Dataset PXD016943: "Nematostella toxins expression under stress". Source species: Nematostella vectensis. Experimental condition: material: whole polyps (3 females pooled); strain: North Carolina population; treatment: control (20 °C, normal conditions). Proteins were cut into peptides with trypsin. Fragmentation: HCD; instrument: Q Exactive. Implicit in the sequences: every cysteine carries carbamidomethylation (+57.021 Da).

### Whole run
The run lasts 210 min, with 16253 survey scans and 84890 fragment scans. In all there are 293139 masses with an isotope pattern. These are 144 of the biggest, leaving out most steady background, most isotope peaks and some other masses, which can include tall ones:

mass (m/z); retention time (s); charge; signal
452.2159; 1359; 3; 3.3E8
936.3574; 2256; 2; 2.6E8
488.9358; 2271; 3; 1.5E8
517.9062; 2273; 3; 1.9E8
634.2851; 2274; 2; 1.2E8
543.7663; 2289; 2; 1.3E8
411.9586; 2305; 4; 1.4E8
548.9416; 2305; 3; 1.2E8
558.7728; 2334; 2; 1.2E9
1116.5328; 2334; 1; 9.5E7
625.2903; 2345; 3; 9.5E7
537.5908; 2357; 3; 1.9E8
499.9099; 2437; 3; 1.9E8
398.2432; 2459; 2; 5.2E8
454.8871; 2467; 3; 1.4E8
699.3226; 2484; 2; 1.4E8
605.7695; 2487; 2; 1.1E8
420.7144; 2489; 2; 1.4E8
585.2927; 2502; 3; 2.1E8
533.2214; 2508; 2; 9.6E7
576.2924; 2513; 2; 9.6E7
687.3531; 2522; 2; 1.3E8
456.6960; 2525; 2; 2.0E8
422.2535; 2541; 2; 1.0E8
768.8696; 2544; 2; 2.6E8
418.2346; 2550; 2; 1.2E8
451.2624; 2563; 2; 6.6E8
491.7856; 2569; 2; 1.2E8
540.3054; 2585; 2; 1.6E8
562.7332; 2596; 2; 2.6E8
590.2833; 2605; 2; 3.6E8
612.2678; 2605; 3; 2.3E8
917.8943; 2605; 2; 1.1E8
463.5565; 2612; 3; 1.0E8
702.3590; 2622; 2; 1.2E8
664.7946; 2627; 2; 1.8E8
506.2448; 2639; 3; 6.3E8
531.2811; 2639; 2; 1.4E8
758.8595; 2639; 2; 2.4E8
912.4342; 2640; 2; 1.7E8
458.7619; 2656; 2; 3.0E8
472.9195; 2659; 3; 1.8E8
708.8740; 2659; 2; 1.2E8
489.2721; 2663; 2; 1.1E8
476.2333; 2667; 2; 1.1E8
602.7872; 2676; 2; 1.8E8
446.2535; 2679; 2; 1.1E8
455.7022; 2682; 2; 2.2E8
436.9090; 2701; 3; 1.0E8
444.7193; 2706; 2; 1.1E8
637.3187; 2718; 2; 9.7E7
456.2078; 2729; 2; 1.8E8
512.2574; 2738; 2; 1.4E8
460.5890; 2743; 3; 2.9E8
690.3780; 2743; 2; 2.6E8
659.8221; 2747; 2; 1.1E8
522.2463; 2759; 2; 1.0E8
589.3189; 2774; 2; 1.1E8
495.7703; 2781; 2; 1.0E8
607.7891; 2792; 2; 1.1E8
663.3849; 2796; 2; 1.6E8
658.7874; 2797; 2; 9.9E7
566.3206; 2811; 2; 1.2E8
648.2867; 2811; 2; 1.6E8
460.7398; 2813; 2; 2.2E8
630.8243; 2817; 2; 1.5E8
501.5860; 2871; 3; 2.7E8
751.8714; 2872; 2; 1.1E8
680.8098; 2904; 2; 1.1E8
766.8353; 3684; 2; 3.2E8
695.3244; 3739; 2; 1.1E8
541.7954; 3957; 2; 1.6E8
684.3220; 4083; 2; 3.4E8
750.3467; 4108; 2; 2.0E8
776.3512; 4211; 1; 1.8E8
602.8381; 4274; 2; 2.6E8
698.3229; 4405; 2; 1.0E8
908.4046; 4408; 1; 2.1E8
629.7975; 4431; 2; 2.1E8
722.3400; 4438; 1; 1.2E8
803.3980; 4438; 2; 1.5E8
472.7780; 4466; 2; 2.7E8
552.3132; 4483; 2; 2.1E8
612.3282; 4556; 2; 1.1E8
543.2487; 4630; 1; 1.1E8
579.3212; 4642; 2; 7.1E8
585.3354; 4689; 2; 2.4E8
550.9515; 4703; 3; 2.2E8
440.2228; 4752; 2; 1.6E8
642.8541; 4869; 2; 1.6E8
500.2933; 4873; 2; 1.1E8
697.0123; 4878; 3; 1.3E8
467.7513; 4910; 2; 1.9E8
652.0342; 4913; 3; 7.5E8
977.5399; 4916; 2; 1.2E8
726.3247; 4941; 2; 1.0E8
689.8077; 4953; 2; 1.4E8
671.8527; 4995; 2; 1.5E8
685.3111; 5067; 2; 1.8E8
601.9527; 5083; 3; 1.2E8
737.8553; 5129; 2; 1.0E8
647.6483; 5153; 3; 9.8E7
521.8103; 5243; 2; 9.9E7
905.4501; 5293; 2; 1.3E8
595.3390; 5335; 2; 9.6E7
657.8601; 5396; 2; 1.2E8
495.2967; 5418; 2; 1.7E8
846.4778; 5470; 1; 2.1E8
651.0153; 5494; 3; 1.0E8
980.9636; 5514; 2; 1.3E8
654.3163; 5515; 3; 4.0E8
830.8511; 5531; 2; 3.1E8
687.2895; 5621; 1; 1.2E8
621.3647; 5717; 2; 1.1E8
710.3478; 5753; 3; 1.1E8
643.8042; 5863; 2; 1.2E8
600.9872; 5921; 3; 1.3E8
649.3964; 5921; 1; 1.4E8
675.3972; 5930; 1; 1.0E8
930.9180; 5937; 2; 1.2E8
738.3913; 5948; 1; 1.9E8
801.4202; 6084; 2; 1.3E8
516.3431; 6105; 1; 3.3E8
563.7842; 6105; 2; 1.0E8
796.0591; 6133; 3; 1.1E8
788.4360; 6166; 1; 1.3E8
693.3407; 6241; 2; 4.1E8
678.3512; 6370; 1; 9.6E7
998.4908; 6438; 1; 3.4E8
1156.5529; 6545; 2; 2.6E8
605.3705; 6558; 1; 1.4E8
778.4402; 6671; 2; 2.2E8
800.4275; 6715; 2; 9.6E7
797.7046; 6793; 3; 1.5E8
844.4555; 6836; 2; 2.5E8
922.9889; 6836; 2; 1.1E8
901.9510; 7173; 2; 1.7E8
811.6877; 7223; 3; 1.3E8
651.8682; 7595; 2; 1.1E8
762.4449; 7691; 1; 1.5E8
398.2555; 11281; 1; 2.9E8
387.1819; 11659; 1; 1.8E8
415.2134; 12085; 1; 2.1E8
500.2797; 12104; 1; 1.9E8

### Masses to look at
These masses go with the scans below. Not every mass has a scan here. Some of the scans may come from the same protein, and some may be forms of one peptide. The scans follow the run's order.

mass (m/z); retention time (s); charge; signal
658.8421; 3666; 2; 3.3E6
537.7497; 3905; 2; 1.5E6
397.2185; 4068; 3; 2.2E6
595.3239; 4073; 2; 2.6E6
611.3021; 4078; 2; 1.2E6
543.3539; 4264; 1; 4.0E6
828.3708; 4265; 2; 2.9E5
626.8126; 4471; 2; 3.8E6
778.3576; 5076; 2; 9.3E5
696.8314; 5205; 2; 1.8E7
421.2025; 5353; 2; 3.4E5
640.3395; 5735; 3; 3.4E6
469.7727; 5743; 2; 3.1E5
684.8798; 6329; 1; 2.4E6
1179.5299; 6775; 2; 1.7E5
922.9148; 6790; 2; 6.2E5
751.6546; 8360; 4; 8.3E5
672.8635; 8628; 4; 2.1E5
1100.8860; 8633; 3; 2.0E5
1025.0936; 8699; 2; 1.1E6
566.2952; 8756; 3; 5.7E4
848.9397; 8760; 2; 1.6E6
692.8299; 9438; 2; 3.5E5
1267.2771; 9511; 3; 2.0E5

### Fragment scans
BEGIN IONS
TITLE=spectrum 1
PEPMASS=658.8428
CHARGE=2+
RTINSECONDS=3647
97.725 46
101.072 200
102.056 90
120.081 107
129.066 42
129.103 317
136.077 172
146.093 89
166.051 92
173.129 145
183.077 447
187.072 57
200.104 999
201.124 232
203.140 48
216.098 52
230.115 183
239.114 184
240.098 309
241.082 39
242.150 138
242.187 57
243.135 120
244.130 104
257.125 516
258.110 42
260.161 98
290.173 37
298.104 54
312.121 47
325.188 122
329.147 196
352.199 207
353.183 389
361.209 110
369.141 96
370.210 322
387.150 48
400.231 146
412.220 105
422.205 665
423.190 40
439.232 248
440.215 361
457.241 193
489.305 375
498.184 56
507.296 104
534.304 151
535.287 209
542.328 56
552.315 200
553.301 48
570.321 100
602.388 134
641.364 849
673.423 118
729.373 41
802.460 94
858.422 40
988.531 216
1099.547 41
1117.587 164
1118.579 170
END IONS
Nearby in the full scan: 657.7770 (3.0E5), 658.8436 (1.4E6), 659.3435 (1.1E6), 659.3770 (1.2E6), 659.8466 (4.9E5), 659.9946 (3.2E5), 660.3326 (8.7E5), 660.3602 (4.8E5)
Peptide call: AQEKGDIVEEAK
Match confidence: 45%
Runners-up: none of these, probability 55%
Peak annotations: {"Q immonium": 101.072, "E immonium": 102.056, "y1-H2O": 129.103, "b2-NH3": 183.077, "b2": 200.104, "y2-NH3": 201.124, "b3-NH3": 312.121, "b3": 329.147, "b8-H2O++": 412.220, "y8-NH3++": 422.205, "b4-H2O": 439.232, "b4-NH3": 440.215, "b4": 457.241, "y9": 988.531, "b10": 1099.547, "y10": 1117.587}

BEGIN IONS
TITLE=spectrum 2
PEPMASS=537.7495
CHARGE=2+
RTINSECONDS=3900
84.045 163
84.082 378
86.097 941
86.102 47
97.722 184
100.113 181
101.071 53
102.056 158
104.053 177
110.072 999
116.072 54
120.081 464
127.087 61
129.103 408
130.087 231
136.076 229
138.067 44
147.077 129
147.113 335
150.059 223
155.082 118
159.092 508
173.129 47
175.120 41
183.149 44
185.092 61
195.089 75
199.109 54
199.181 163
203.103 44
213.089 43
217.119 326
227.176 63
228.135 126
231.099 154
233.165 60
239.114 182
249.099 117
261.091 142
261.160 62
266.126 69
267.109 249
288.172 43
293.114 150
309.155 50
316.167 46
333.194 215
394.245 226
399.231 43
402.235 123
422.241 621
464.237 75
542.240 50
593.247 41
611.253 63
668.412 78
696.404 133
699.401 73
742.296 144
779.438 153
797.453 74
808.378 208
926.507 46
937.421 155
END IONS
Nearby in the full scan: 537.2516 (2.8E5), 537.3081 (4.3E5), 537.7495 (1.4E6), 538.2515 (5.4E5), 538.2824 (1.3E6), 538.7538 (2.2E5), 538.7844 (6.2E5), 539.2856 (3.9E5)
Peptide call: HEGWTMWK
Match confidence: 98%
Peak annotations: {"E-H2O immonium": 84.045, "K-NH3 immonium": 84.082, "E immonium": 102.056, "M immonium": 104.053, "H immonium": 110.072, "y1-H2O": 129.103, "y1-NH3": 130.087, "y1": 147.113, "W immonium": 159.092, "a2": 239.114, "b2-H2O": 249.099, "b2": 267.109, "y2-NH3": 316.167, "y2": 333.194, "y3": 464.237, "b5-H2O": 593.247, "b5": 611.253, "b6": 742.296, "y6": 808.378, "y7": 937.421}

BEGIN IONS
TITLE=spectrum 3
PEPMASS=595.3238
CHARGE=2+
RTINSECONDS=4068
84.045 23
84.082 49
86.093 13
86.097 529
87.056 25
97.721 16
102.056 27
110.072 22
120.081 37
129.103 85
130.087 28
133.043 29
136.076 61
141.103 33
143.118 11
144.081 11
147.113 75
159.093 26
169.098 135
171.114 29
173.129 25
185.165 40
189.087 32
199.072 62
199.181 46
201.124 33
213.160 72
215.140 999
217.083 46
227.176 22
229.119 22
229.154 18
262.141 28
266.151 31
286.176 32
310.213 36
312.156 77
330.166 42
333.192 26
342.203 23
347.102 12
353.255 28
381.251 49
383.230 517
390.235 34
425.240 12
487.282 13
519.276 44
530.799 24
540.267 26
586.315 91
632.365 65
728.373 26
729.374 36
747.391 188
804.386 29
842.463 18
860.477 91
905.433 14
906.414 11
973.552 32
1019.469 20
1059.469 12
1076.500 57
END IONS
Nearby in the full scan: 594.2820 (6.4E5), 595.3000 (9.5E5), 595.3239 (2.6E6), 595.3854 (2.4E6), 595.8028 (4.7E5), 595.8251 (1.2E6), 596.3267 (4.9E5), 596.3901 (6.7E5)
Peptide call: ESLLEEKVDK
Match confidence: 98%
Peak annotations: {"E-H2O immonium": 84.045, "K-NH3 immonium": 84.082, "L/I immonium": 86.097, "a1": 102.056, "y1-H2O": 129.103, "y1-NH3": 130.087, "y1": 147.113, "a2": 189.087, "b2-H2O": 199.072, "b2": 217.083, "y2": 262.141, "b3-H2O": 312.156, "b3": 330.166, "b4-H2O": 425.240, "y8++": 487.282, "y9++": 530.799, "p-H2O++": 586.315, "y6-H2O": 729.374, "y6": 747.391, "y7-H2O": 842.463, "y7": 860.477, "y8": 973.552}

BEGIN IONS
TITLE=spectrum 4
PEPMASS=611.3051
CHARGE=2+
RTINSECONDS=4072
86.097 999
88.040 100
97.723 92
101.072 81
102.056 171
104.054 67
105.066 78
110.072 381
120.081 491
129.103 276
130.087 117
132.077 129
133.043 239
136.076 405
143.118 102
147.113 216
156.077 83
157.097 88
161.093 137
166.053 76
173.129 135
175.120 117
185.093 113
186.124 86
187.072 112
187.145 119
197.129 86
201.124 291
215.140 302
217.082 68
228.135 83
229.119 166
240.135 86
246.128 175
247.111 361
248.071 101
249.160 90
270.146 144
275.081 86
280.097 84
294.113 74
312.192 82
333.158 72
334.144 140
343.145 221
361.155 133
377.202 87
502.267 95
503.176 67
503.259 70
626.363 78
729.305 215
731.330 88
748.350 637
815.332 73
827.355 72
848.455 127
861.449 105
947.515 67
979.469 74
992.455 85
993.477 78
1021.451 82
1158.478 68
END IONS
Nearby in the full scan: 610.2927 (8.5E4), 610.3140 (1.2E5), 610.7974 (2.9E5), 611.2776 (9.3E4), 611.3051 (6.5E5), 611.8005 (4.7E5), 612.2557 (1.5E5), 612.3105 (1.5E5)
Peptide call: NCVNMIITEK
Match confidence: 60%
Runners-up: none of these, probability 40%
Peak annotations: {"L/I immonium": 86.097, "E immonium": 102.056, "M immonium": 104.054, "y1-H2O": 129.103, "y1-NH3": 130.087, "C(cam) immonium": 133.043, "y1": 147.113, "b2": 275.081, "y3": 377.202, "y7": 848.455, "y8": 947.515}

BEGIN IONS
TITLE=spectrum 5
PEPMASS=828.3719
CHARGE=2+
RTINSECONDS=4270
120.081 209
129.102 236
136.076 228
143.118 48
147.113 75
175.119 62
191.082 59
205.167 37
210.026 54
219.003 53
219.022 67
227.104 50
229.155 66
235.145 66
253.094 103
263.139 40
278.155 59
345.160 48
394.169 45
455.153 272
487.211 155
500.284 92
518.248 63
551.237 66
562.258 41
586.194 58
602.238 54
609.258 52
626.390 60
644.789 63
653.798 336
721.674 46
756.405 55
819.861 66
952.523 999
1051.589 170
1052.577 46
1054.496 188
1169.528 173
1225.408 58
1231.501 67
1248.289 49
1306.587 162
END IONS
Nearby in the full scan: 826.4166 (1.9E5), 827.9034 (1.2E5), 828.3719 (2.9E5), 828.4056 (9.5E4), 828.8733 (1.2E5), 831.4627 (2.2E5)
Peptide call: YWHDGSSANVNFMK
Match confidence: 90%
Peak annotations: {"F immonium": 120.081, "y1-H2O": 129.102, "Y immonium": 136.076, "y1": 147.113, "y2": 278.155, "b3": 487.211, "b4": 602.238, "y12-H2O++": 644.789, "y12++": 653.798, "p-NH3++": 819.861, "y10": 1054.496, "y11": 1169.528, "b11": 1231.501, "y12": 1306.587}

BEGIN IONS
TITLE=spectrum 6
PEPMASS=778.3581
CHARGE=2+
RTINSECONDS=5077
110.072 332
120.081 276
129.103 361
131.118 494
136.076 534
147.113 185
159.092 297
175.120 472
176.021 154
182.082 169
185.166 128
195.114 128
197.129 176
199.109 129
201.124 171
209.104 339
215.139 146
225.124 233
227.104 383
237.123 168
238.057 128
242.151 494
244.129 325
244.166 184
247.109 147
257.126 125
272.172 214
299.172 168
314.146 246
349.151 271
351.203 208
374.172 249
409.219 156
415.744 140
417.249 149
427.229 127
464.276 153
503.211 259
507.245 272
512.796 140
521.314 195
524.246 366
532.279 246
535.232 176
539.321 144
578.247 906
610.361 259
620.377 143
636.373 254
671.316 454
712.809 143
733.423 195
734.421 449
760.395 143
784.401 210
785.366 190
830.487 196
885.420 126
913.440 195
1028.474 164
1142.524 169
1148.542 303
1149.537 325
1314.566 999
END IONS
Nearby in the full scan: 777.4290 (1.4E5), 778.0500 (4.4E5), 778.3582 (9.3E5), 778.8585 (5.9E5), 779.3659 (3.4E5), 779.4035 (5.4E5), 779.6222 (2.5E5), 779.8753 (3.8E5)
Peptide call: LQGDNDEIFGYER
Match confidence: 99%
Peak annotations: {"F immonium": 120.081, "Y immonium": 136.076, "y1": 175.120, "b2-NH3": 225.124, "b2": 242.151, "b3": 299.172, "y4": 524.246, "y5": 671.316, "y12-H2O++": 712.809, "y6": 784.401, "y7": 913.440, "y8": 1028.474, "y9": 1142.524, "y11": 1314.566}

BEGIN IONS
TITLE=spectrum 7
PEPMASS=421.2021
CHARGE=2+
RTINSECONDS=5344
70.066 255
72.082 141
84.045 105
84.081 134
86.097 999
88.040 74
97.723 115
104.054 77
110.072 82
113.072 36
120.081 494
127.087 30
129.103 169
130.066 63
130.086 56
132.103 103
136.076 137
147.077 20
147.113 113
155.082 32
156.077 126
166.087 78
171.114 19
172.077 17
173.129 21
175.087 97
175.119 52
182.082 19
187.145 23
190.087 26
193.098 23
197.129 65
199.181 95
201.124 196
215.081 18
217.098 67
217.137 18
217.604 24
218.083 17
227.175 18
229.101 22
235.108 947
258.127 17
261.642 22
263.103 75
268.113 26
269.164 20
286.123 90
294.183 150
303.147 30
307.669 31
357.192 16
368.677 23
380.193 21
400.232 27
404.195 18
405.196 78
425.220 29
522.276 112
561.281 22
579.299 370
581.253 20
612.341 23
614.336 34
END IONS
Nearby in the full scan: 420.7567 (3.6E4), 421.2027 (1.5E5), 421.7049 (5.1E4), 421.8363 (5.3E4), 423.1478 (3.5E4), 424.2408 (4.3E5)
Peptide call: DFGPMFK
Match confidence: 98%
Peak annotations: {"P immonium": 70.066, "K-NH3 immonium": 84.081, "a1": 88.040, "M immonium": 104.054, "F immonium": 120.081, "internal GP-CO": 127.087, "y1-H2O": 129.103, "y1-NH3": 130.086, "y1": 147.113, "internal GP": 155.082, "internal PM": 229.101, "a2": 235.108, "y4++": 261.642, "b2": 263.103, "internal GPM": 286.123, "y2": 294.183, "y3": 425.220, "y4": 522.276, "y5": 579.299}

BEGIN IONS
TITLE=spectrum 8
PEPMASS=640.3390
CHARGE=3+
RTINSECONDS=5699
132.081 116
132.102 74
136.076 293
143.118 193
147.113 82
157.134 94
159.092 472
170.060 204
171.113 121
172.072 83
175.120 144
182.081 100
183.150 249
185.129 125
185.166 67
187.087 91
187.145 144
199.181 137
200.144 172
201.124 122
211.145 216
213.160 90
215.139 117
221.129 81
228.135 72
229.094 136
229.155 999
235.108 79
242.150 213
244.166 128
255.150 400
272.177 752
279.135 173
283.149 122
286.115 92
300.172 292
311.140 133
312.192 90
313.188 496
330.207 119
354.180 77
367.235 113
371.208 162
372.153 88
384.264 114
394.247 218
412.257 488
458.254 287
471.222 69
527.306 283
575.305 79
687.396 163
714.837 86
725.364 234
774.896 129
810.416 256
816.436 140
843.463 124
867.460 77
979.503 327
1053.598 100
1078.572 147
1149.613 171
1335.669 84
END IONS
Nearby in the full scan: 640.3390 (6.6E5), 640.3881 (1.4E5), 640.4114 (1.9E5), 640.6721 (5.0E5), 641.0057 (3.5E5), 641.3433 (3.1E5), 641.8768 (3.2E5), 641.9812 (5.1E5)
Peptide call: WLAVNGEAVYETKPWR
Match confidence: 99%
Peak annotations: {"Y immonium": 136.076, "W immonium": 159.092, "y1": 175.120, "a2": 272.177, "b2": 300.172, "b3": 371.208, "internal NGEA": 372.153, "y3": 458.254, "y9++": 575.305, "y5": 687.396, "y12++": 725.364, "y13++": 774.896, "y14++": 810.416, "y6": 816.436, "y7": 979.503, "y8": 1078.572, "y9": 1149.613, "y11": 1335.669}

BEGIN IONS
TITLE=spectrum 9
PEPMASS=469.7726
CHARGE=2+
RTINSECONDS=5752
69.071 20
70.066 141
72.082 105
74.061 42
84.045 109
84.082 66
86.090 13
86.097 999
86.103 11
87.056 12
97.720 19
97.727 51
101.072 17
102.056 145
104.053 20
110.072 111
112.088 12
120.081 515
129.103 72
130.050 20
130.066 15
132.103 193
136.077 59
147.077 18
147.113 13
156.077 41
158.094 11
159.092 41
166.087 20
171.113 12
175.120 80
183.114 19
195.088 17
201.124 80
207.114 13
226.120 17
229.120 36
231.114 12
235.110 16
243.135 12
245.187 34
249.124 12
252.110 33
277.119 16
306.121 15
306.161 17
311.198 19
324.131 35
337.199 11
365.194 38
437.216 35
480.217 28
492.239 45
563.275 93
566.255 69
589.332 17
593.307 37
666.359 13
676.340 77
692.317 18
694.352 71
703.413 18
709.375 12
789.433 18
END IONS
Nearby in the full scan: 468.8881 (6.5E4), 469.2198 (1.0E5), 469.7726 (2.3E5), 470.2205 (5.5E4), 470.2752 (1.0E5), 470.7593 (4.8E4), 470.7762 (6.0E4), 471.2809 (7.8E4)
Peptide call: GGHIDITIL
Match confidence: 99%
Peak annotations: {"T immonium": 74.061, "L/I immonium": 86.097, "a2": 87.056, "H immonium": 110.072, "y1": 132.103, "internal GH": 195.088, "internal ID-CO": 201.124, "internal ID": 229.120, "y2": 245.187, "b3": 252.110, "a4": 337.199, "b4": 365.194, "b5": 480.217, "b6": 593.307, "a7": 666.359, "b7-H2O": 676.340, "b7": 694.352, "b8-H2O": 789.433}

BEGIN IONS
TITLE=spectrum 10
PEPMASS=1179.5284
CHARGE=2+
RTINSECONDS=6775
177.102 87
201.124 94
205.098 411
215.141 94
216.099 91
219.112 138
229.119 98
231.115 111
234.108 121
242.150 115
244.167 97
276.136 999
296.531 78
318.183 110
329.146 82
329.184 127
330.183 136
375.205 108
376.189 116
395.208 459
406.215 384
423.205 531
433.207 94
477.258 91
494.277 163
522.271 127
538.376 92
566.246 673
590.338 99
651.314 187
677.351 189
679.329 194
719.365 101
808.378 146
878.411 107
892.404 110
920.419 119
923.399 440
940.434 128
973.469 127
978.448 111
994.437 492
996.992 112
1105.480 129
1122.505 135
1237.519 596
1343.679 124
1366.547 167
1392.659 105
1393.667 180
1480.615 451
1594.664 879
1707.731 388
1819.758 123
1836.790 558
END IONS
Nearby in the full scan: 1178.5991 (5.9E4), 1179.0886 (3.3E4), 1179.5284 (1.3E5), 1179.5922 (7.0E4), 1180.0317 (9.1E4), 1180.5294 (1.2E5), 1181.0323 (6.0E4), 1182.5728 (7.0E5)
Peptide call: GFAFVELNNEDQADELCCVK
Match confidence: 99%
Peak annotations: {"a2": 177.102, "internal VE-CO": 201.124, "b2": 205.098, "internal FA": 219.112, "internal VE": 229.119, "b3": 276.136, "internal AFV": 318.183, "internal FVE": 376.189, "a4": 395.208, "y3": 406.215, "b4": 423.205, "a5": 494.277, "b5": 522.271, "y4": 566.246, "b6": 651.314, "y5": 679.329, "y6": 808.378, "y7": 923.399, "y8": 994.437, "y9-NH3": 1105.480, "y9": 1122.505, "y10": 1237.519, "y11": 1366.547, "y12": 1480.615, "y13": 1594.664, "y14": 1707.731, "y15-NH3": 1819.758, "y15": 1836.790}

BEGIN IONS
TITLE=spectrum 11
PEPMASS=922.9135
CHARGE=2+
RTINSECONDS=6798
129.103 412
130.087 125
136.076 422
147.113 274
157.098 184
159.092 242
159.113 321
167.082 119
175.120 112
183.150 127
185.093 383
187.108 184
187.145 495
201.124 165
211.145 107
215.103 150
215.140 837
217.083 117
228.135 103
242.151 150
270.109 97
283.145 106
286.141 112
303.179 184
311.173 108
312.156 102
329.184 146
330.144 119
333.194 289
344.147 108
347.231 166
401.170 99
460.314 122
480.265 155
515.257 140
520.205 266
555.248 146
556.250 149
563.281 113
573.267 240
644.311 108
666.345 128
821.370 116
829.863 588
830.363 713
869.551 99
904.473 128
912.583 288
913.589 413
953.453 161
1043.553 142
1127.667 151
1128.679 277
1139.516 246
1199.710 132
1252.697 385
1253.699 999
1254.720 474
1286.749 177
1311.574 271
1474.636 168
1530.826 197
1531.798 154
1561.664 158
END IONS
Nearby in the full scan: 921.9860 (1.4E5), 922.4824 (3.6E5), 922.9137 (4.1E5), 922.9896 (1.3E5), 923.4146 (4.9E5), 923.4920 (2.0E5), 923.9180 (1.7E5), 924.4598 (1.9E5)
Peptide call: SVPSYGDGEASEWFWK
Match confidence: 99%
Peak annotations: {"y1-H2O": 129.103, "y1-NH3": 130.087, "Y immonium": 136.076, "y1": 147.113, "W immonium": 159.092, "a2": 159.113, "b2": 187.108, "y2": 333.194, "y3": 480.265, "internal PSYGD": 520.205, "b6-H2O": 573.267, "y4": 666.345, "y14++": 829.863, "y14++ isotope": 830.363, "y7": 953.453, "y9": 1139.516, "y11": 1311.574, "y12": 1474.636, "y13": 1561.664}

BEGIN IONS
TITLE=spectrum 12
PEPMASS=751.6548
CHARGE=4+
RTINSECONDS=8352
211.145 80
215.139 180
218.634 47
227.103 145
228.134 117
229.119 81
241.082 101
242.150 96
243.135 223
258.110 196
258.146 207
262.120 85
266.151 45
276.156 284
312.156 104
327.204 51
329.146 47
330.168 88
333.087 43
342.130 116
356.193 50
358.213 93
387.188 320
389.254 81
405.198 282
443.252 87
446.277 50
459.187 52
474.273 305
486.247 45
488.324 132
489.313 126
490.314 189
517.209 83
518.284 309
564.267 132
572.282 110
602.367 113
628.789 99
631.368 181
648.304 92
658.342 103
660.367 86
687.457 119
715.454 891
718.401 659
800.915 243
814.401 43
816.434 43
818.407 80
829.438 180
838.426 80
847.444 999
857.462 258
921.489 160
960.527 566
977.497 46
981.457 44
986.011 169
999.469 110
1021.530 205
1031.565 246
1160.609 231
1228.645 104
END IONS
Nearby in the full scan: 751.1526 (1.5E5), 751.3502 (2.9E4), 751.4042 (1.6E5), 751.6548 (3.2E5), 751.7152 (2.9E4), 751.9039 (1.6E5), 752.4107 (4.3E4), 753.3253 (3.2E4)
Peptide call: KIFVGGLPEDATKEDIQEAIESLLEEK picked at isotope +2
Match confidence: 99%
Peak annotations: {"internal LP": 211.145, "internal IE-CO": 215.139, "internal PE": 227.103, "internal GGL": 228.134, "internal DI": 229.119, "internal IQ": 242.150, "internal IE": 243.135, "internal QE": 258.110, "y2-H2O": 258.146, "y2": 276.156, "internal IES-H2O": 312.156, "internal VGGL": 327.204, "internal QEA": 329.146, "internal IES": 330.168, "internal PED": 342.130, "y3-H2O": 387.188, "b3": 389.254, "y3": 405.198, "internal IESL": 443.252, "b4": 488.324, "y4": 518.284, "b6": 602.367, "y5": 631.368, "a7": 687.457, "b7": 715.454, "y6": 718.401, "b15++": 800.915, "y14-H2O++": 814.401, "y7-H2O": 829.438, "y7": 847.444, "b16++": 857.462, "b17++": 921.489, "y8": 960.527, "b18-NH3++": 977.497, "b18++": 986.011, "b19++": 1021.530, "y9": 1031.565, "y10": 1160.609}

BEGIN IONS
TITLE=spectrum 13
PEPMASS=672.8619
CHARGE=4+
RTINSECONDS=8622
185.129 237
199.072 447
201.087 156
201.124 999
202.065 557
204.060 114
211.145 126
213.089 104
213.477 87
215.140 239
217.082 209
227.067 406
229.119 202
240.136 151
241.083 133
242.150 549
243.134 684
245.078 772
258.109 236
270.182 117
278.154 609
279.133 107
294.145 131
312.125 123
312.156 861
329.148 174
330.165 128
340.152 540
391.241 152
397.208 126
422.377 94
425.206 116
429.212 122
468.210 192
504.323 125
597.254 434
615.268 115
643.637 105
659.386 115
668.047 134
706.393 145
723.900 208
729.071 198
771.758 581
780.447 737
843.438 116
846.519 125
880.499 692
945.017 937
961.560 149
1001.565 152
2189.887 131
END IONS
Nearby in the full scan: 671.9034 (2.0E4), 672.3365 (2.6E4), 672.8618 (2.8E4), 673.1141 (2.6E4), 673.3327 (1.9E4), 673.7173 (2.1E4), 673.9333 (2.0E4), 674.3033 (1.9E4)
Peptide call: EDIQEAIESLLEEKVDKVDLIMK picked at isotope +1
Match confidence: 99%
Peak annotations: {"internal AI": 185.129, "internal EA": 201.087, "internal SL": 201.124, "internal IE-CO": 215.140, "a2": 217.082, "b2-H2O": 227.067, "internal DI": 229.119, "internal IQ": 242.150, "internal IE": 243.134, "b2": 245.078, "internal QE": 258.109, "y2": 278.154, "internal QEA": 329.148, "a3": 330.165, "b3-H2O": 340.152, "y3": 391.241, "b4-H2O": 468.210, "y4": 504.323, "b5-H2O": 597.254, "b5": 615.268, "y11++": 659.386, "y17+++": 668.047, "y12++": 723.900, "y13++": 780.447, "y7": 846.519, "y15++": 880.499, "y16++": 945.017, "y17++": 1001.565}

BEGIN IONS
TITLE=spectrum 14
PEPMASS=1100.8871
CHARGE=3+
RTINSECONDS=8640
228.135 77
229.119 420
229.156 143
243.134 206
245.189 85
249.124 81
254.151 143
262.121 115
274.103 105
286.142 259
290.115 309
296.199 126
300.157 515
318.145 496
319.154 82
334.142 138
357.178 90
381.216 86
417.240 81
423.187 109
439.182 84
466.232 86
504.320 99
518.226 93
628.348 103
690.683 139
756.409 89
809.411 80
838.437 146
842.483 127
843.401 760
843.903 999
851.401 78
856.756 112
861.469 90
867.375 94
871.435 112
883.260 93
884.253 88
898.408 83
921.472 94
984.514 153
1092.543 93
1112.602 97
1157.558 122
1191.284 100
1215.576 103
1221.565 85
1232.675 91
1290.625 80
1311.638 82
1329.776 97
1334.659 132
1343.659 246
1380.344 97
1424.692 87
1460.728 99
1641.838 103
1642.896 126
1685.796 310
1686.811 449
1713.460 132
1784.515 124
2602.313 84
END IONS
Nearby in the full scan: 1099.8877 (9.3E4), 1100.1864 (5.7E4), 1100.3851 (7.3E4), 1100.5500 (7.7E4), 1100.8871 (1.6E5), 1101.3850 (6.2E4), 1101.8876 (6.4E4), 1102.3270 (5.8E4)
Peptide call: VTIAEVEEIIESGEIPPEDVHLSCVYVDR picked at isotope +3
Match confidence: 60%
Runners-up: none of these, probability 40%
Peak annotations: {"b3-H2O": 296.199, "y14++": 843.401, "y14++ isotope": 843.903, "b8": 871.435, "y7": 898.408, "b9": 984.514, "y20++": 1157.558, "y14": 1685.796, "y14 isotope": 1686.811}

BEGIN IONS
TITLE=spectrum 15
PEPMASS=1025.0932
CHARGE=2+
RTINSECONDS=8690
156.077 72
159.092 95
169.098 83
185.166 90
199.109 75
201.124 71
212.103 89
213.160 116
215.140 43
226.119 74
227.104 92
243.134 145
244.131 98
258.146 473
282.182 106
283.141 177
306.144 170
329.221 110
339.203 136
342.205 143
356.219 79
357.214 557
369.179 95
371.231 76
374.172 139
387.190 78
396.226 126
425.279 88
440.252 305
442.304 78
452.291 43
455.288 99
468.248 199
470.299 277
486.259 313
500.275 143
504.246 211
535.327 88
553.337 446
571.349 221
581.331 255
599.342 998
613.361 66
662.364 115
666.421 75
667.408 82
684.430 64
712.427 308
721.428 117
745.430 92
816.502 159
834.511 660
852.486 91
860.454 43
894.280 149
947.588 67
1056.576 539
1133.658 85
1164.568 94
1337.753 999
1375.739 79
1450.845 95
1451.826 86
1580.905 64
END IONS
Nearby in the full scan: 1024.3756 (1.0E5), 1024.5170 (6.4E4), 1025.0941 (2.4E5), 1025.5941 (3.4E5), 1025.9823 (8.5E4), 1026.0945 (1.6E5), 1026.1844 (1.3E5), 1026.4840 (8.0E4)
Peptide call: SGIVIEIPAIPVDKLPTTW
Match confidence: 99%
Peak annotations: {"W immonium": 159.092, "internal PA": 169.098, "internal IV-CO": 185.166, "internal PT": 199.109, "internal IV": 213.160, "internal IE-CO": 215.140, "internal IE": 243.134, "internal DK": 244.131, "b3": 258.146, "internal IPA": 282.182, "y2": 306.144, "a4": 329.221, "b4-H2O": 339.203, "internal VIE": 342.205, "internal IEI": 356.219, "b4": 357.214, "internal PVDK": 440.252, "a5": 442.304, "b5-H2O": 452.291, "internal IVIE": 455.288, "b5": 470.299, "y4": 504.246, "internal PVDKL": 553.337, "a6": 571.349, "b6-H2O": 581.331, "b6": 599.342, "a7": 684.430, "b7": 712.427, "y6": 745.430, "y7": 860.454, "y9": 1056.576, "y12": 1337.753, "y13": 1450.845}

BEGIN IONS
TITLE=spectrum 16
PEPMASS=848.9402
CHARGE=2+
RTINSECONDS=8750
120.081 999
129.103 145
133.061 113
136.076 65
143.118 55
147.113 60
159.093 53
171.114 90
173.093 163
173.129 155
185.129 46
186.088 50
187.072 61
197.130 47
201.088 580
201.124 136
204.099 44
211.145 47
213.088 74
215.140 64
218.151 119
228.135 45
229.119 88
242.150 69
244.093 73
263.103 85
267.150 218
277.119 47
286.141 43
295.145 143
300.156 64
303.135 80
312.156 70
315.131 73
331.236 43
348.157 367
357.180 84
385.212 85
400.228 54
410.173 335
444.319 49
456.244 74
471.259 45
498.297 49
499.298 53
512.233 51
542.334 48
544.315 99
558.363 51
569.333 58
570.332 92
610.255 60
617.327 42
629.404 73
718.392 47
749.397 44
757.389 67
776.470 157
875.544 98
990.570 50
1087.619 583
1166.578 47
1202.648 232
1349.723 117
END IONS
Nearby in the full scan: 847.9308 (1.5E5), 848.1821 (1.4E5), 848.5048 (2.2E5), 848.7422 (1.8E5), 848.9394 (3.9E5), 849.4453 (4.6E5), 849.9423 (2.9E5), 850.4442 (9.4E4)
Peptide call: AEFFDPDVFANLIAK
Match confidence: 99%
Peak annotations: {"F immonium": 120.081, "y1-H2O": 129.103, "y1": 147.113, "a2": 173.093, "internal IA": 185.129, "internal AN": 186.088, "b2": 201.088, "y2-NH3": 201.124, "internal DP": 213.088, "y2": 218.151, "internal NL": 228.135, "internal FD": 263.103, "internal FF-CO": 267.150, "internal EF": 277.119, "internal FF": 295.145, "internal PDV": 312.156, "y3": 331.236, "b3": 348.157, "internal FFD": 410.173, "y4": 444.319, "y10++": 544.315, "y5": 558.363, "b5": 610.255, "y6": 629.404, "y7": 776.470, "y8": 875.544, "y9": 990.570, "y10": 1087.619, "y11": 1202.648, "y12": 1349.723}

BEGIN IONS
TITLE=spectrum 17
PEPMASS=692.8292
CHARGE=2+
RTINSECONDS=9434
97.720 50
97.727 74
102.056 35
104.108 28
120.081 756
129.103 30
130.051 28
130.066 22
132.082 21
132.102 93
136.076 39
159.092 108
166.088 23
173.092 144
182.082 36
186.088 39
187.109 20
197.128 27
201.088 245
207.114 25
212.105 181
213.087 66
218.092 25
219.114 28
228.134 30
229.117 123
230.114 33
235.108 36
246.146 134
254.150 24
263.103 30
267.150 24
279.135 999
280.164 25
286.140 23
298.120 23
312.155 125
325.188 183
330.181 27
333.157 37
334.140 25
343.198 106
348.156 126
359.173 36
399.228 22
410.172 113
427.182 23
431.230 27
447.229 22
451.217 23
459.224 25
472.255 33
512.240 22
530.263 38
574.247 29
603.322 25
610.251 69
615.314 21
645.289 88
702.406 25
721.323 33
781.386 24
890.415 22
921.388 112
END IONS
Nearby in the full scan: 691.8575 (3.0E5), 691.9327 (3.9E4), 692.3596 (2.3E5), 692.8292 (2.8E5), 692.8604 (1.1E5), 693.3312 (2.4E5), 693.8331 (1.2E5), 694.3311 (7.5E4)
Compared with scan 16, this peptide measures about 312.22 Da lighter. The peaks in common include scan 16's b2, b3 and b5. Shifted by that mass: scan 16's y4 to 132.102 (y1 here), y5 to 246.146 (y2 here), y11 to 890.415 (y8 here).
Peptide call: AEFFDPDVFANL
Match confidence: 99%
Peak annotations: {"E immonium": 102.056, "F immonium": 120.081, "y1": 132.102, "a2": 173.092, "b2": 201.088, "y2-H2O": 228.134, "y2-NH3": 229.117, "y2": 246.146, "internal PDV": 312.155, "internal FAN": 333.157, "b3": 348.156, "internal FFD": 410.172, "internal DPDV": 427.182, "y4-NH3": 447.229, "internal PDVF": 459.224, "internal PDVFA": 530.263, "b5": 610.251, "y8": 890.415, "b8": 921.388}

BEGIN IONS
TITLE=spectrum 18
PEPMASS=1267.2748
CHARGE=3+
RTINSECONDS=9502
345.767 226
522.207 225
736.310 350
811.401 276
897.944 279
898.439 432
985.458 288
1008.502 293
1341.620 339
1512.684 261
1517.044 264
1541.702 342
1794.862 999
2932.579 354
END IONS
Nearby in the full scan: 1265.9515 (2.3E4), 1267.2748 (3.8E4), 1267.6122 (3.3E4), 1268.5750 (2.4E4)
Peptide call: CVFDVDPEEGLTLTELWPGVSIQEVQTSTGCGFK picked at isotope +1
Match confidence: 60%
Runners-up: none of these, probability 40%
Peak annotations: {"b4": 522.207, "b6": 736.310, "y17++": 897.944, "y17++ isotope": 898.439, "y9": 985.458, "y12": 1341.620, "y14": 1541.702, "y17": 1794.862}

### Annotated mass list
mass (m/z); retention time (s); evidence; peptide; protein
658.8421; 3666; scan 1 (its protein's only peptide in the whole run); AQEKGDIVEEAK (only a guess); Tonsoku-like protein (A7SGW7), if the peptide is right (rests on one peptide)
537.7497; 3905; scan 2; HEGWTMWK; alpha-L-fucosidase (A7SJT4)
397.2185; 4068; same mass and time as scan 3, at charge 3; ESLLEEKVDK; RRM domain-containing protein (A7SIF0)
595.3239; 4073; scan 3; ESLLEEKVDK; RRM domain-containing protein (A7SIF0)
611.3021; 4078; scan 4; NCVNMIITEK (uncertain); Succinyl-CoA:3-ketoacid-coenzyme A transferase (A7RNT1), if the peptide is right
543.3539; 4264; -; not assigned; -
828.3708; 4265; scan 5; YWHDGSSANVNFMK; alpha-L-fucosidase (A7SJT4)
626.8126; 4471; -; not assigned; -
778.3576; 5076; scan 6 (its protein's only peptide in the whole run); LQGDNDEIFGYER; Fibrillar collagen NC1 domain-containing protein (A7S1U4) (rests on one peptide)
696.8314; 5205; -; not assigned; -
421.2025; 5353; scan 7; DFGPMFK; alpha-L-fucosidase (A7SJT4)
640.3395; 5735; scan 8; WLAVNGEAVYETKPWR; alpha-L-fucosidase (A7SJT4)
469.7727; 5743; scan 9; GGHIDITIL; Succinyl-CoA:3-ketoacid-coenzyme A transferase (A7RNT1)
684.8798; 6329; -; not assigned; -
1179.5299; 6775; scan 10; GFAFVELNNEDQADELCCVK; RRM domain-containing protein (A7SIF0)
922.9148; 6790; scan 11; SVPSYGDGEASEWFWK; alpha-L-fucosidase (A7SJT4)
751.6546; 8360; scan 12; KIFVGGLPEDATKEDIQEAIESLLEEK picked at isotope +2; RRM domain-containing protein (A7SIF0)
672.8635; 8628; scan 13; EDIQEAIESLLEEKVDKVDLIMK picked at isotope +1; RRM domain-containing protein (A7SIF0)
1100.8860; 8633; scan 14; VTIAEVEEIIESGEIPPEDVHLSCVYVDR picked at isotope +3 (uncertain); Succinyl-CoA:3-ketoacid-coenzyme A transferase (A7RNT1), if the peptide is right
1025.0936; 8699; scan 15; SGIVIEIPAIPVDKLPTTW; alpha-L-fucosidase (A7SJT4)
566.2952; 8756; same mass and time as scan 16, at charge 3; AEFFDPDVFANLIAK; alpha-L-fucosidase (A7SJT4)
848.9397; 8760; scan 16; AEFFDPDVFANLIAK; alpha-L-fucosidase (A7SJT4)
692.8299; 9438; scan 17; AEFFDPDVFANL; alpha-L-fucosidase (A7SJT4)
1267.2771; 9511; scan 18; CVFDVDPEEGLTLTELWPGVSIQEVQTSTGCGFK picked at isotope +1 (uncertain); Succinyl-CoA:3-ketoacid-coenzyme A transferase (A7RNT1), if the peptide is right

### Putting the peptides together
- Scans 2, 5, 7, 8, 11, 15, 16 and 17: 8 peptides of alpha-L-fucosidase (NEMVEDRAFT_v1g120822, A7SJT4). These scans cover residues 54-83, 94-115, 128-135, 357-372 and 435-453 of its 463 residues.
- Scans 3, 10, 12 and 13: 4 peptides of RRM domain-containing protein (NEMVEDRAFT_v1g119483, A7SIF0). These scans cover residues 109-144 and 153-172 of its 190 residues.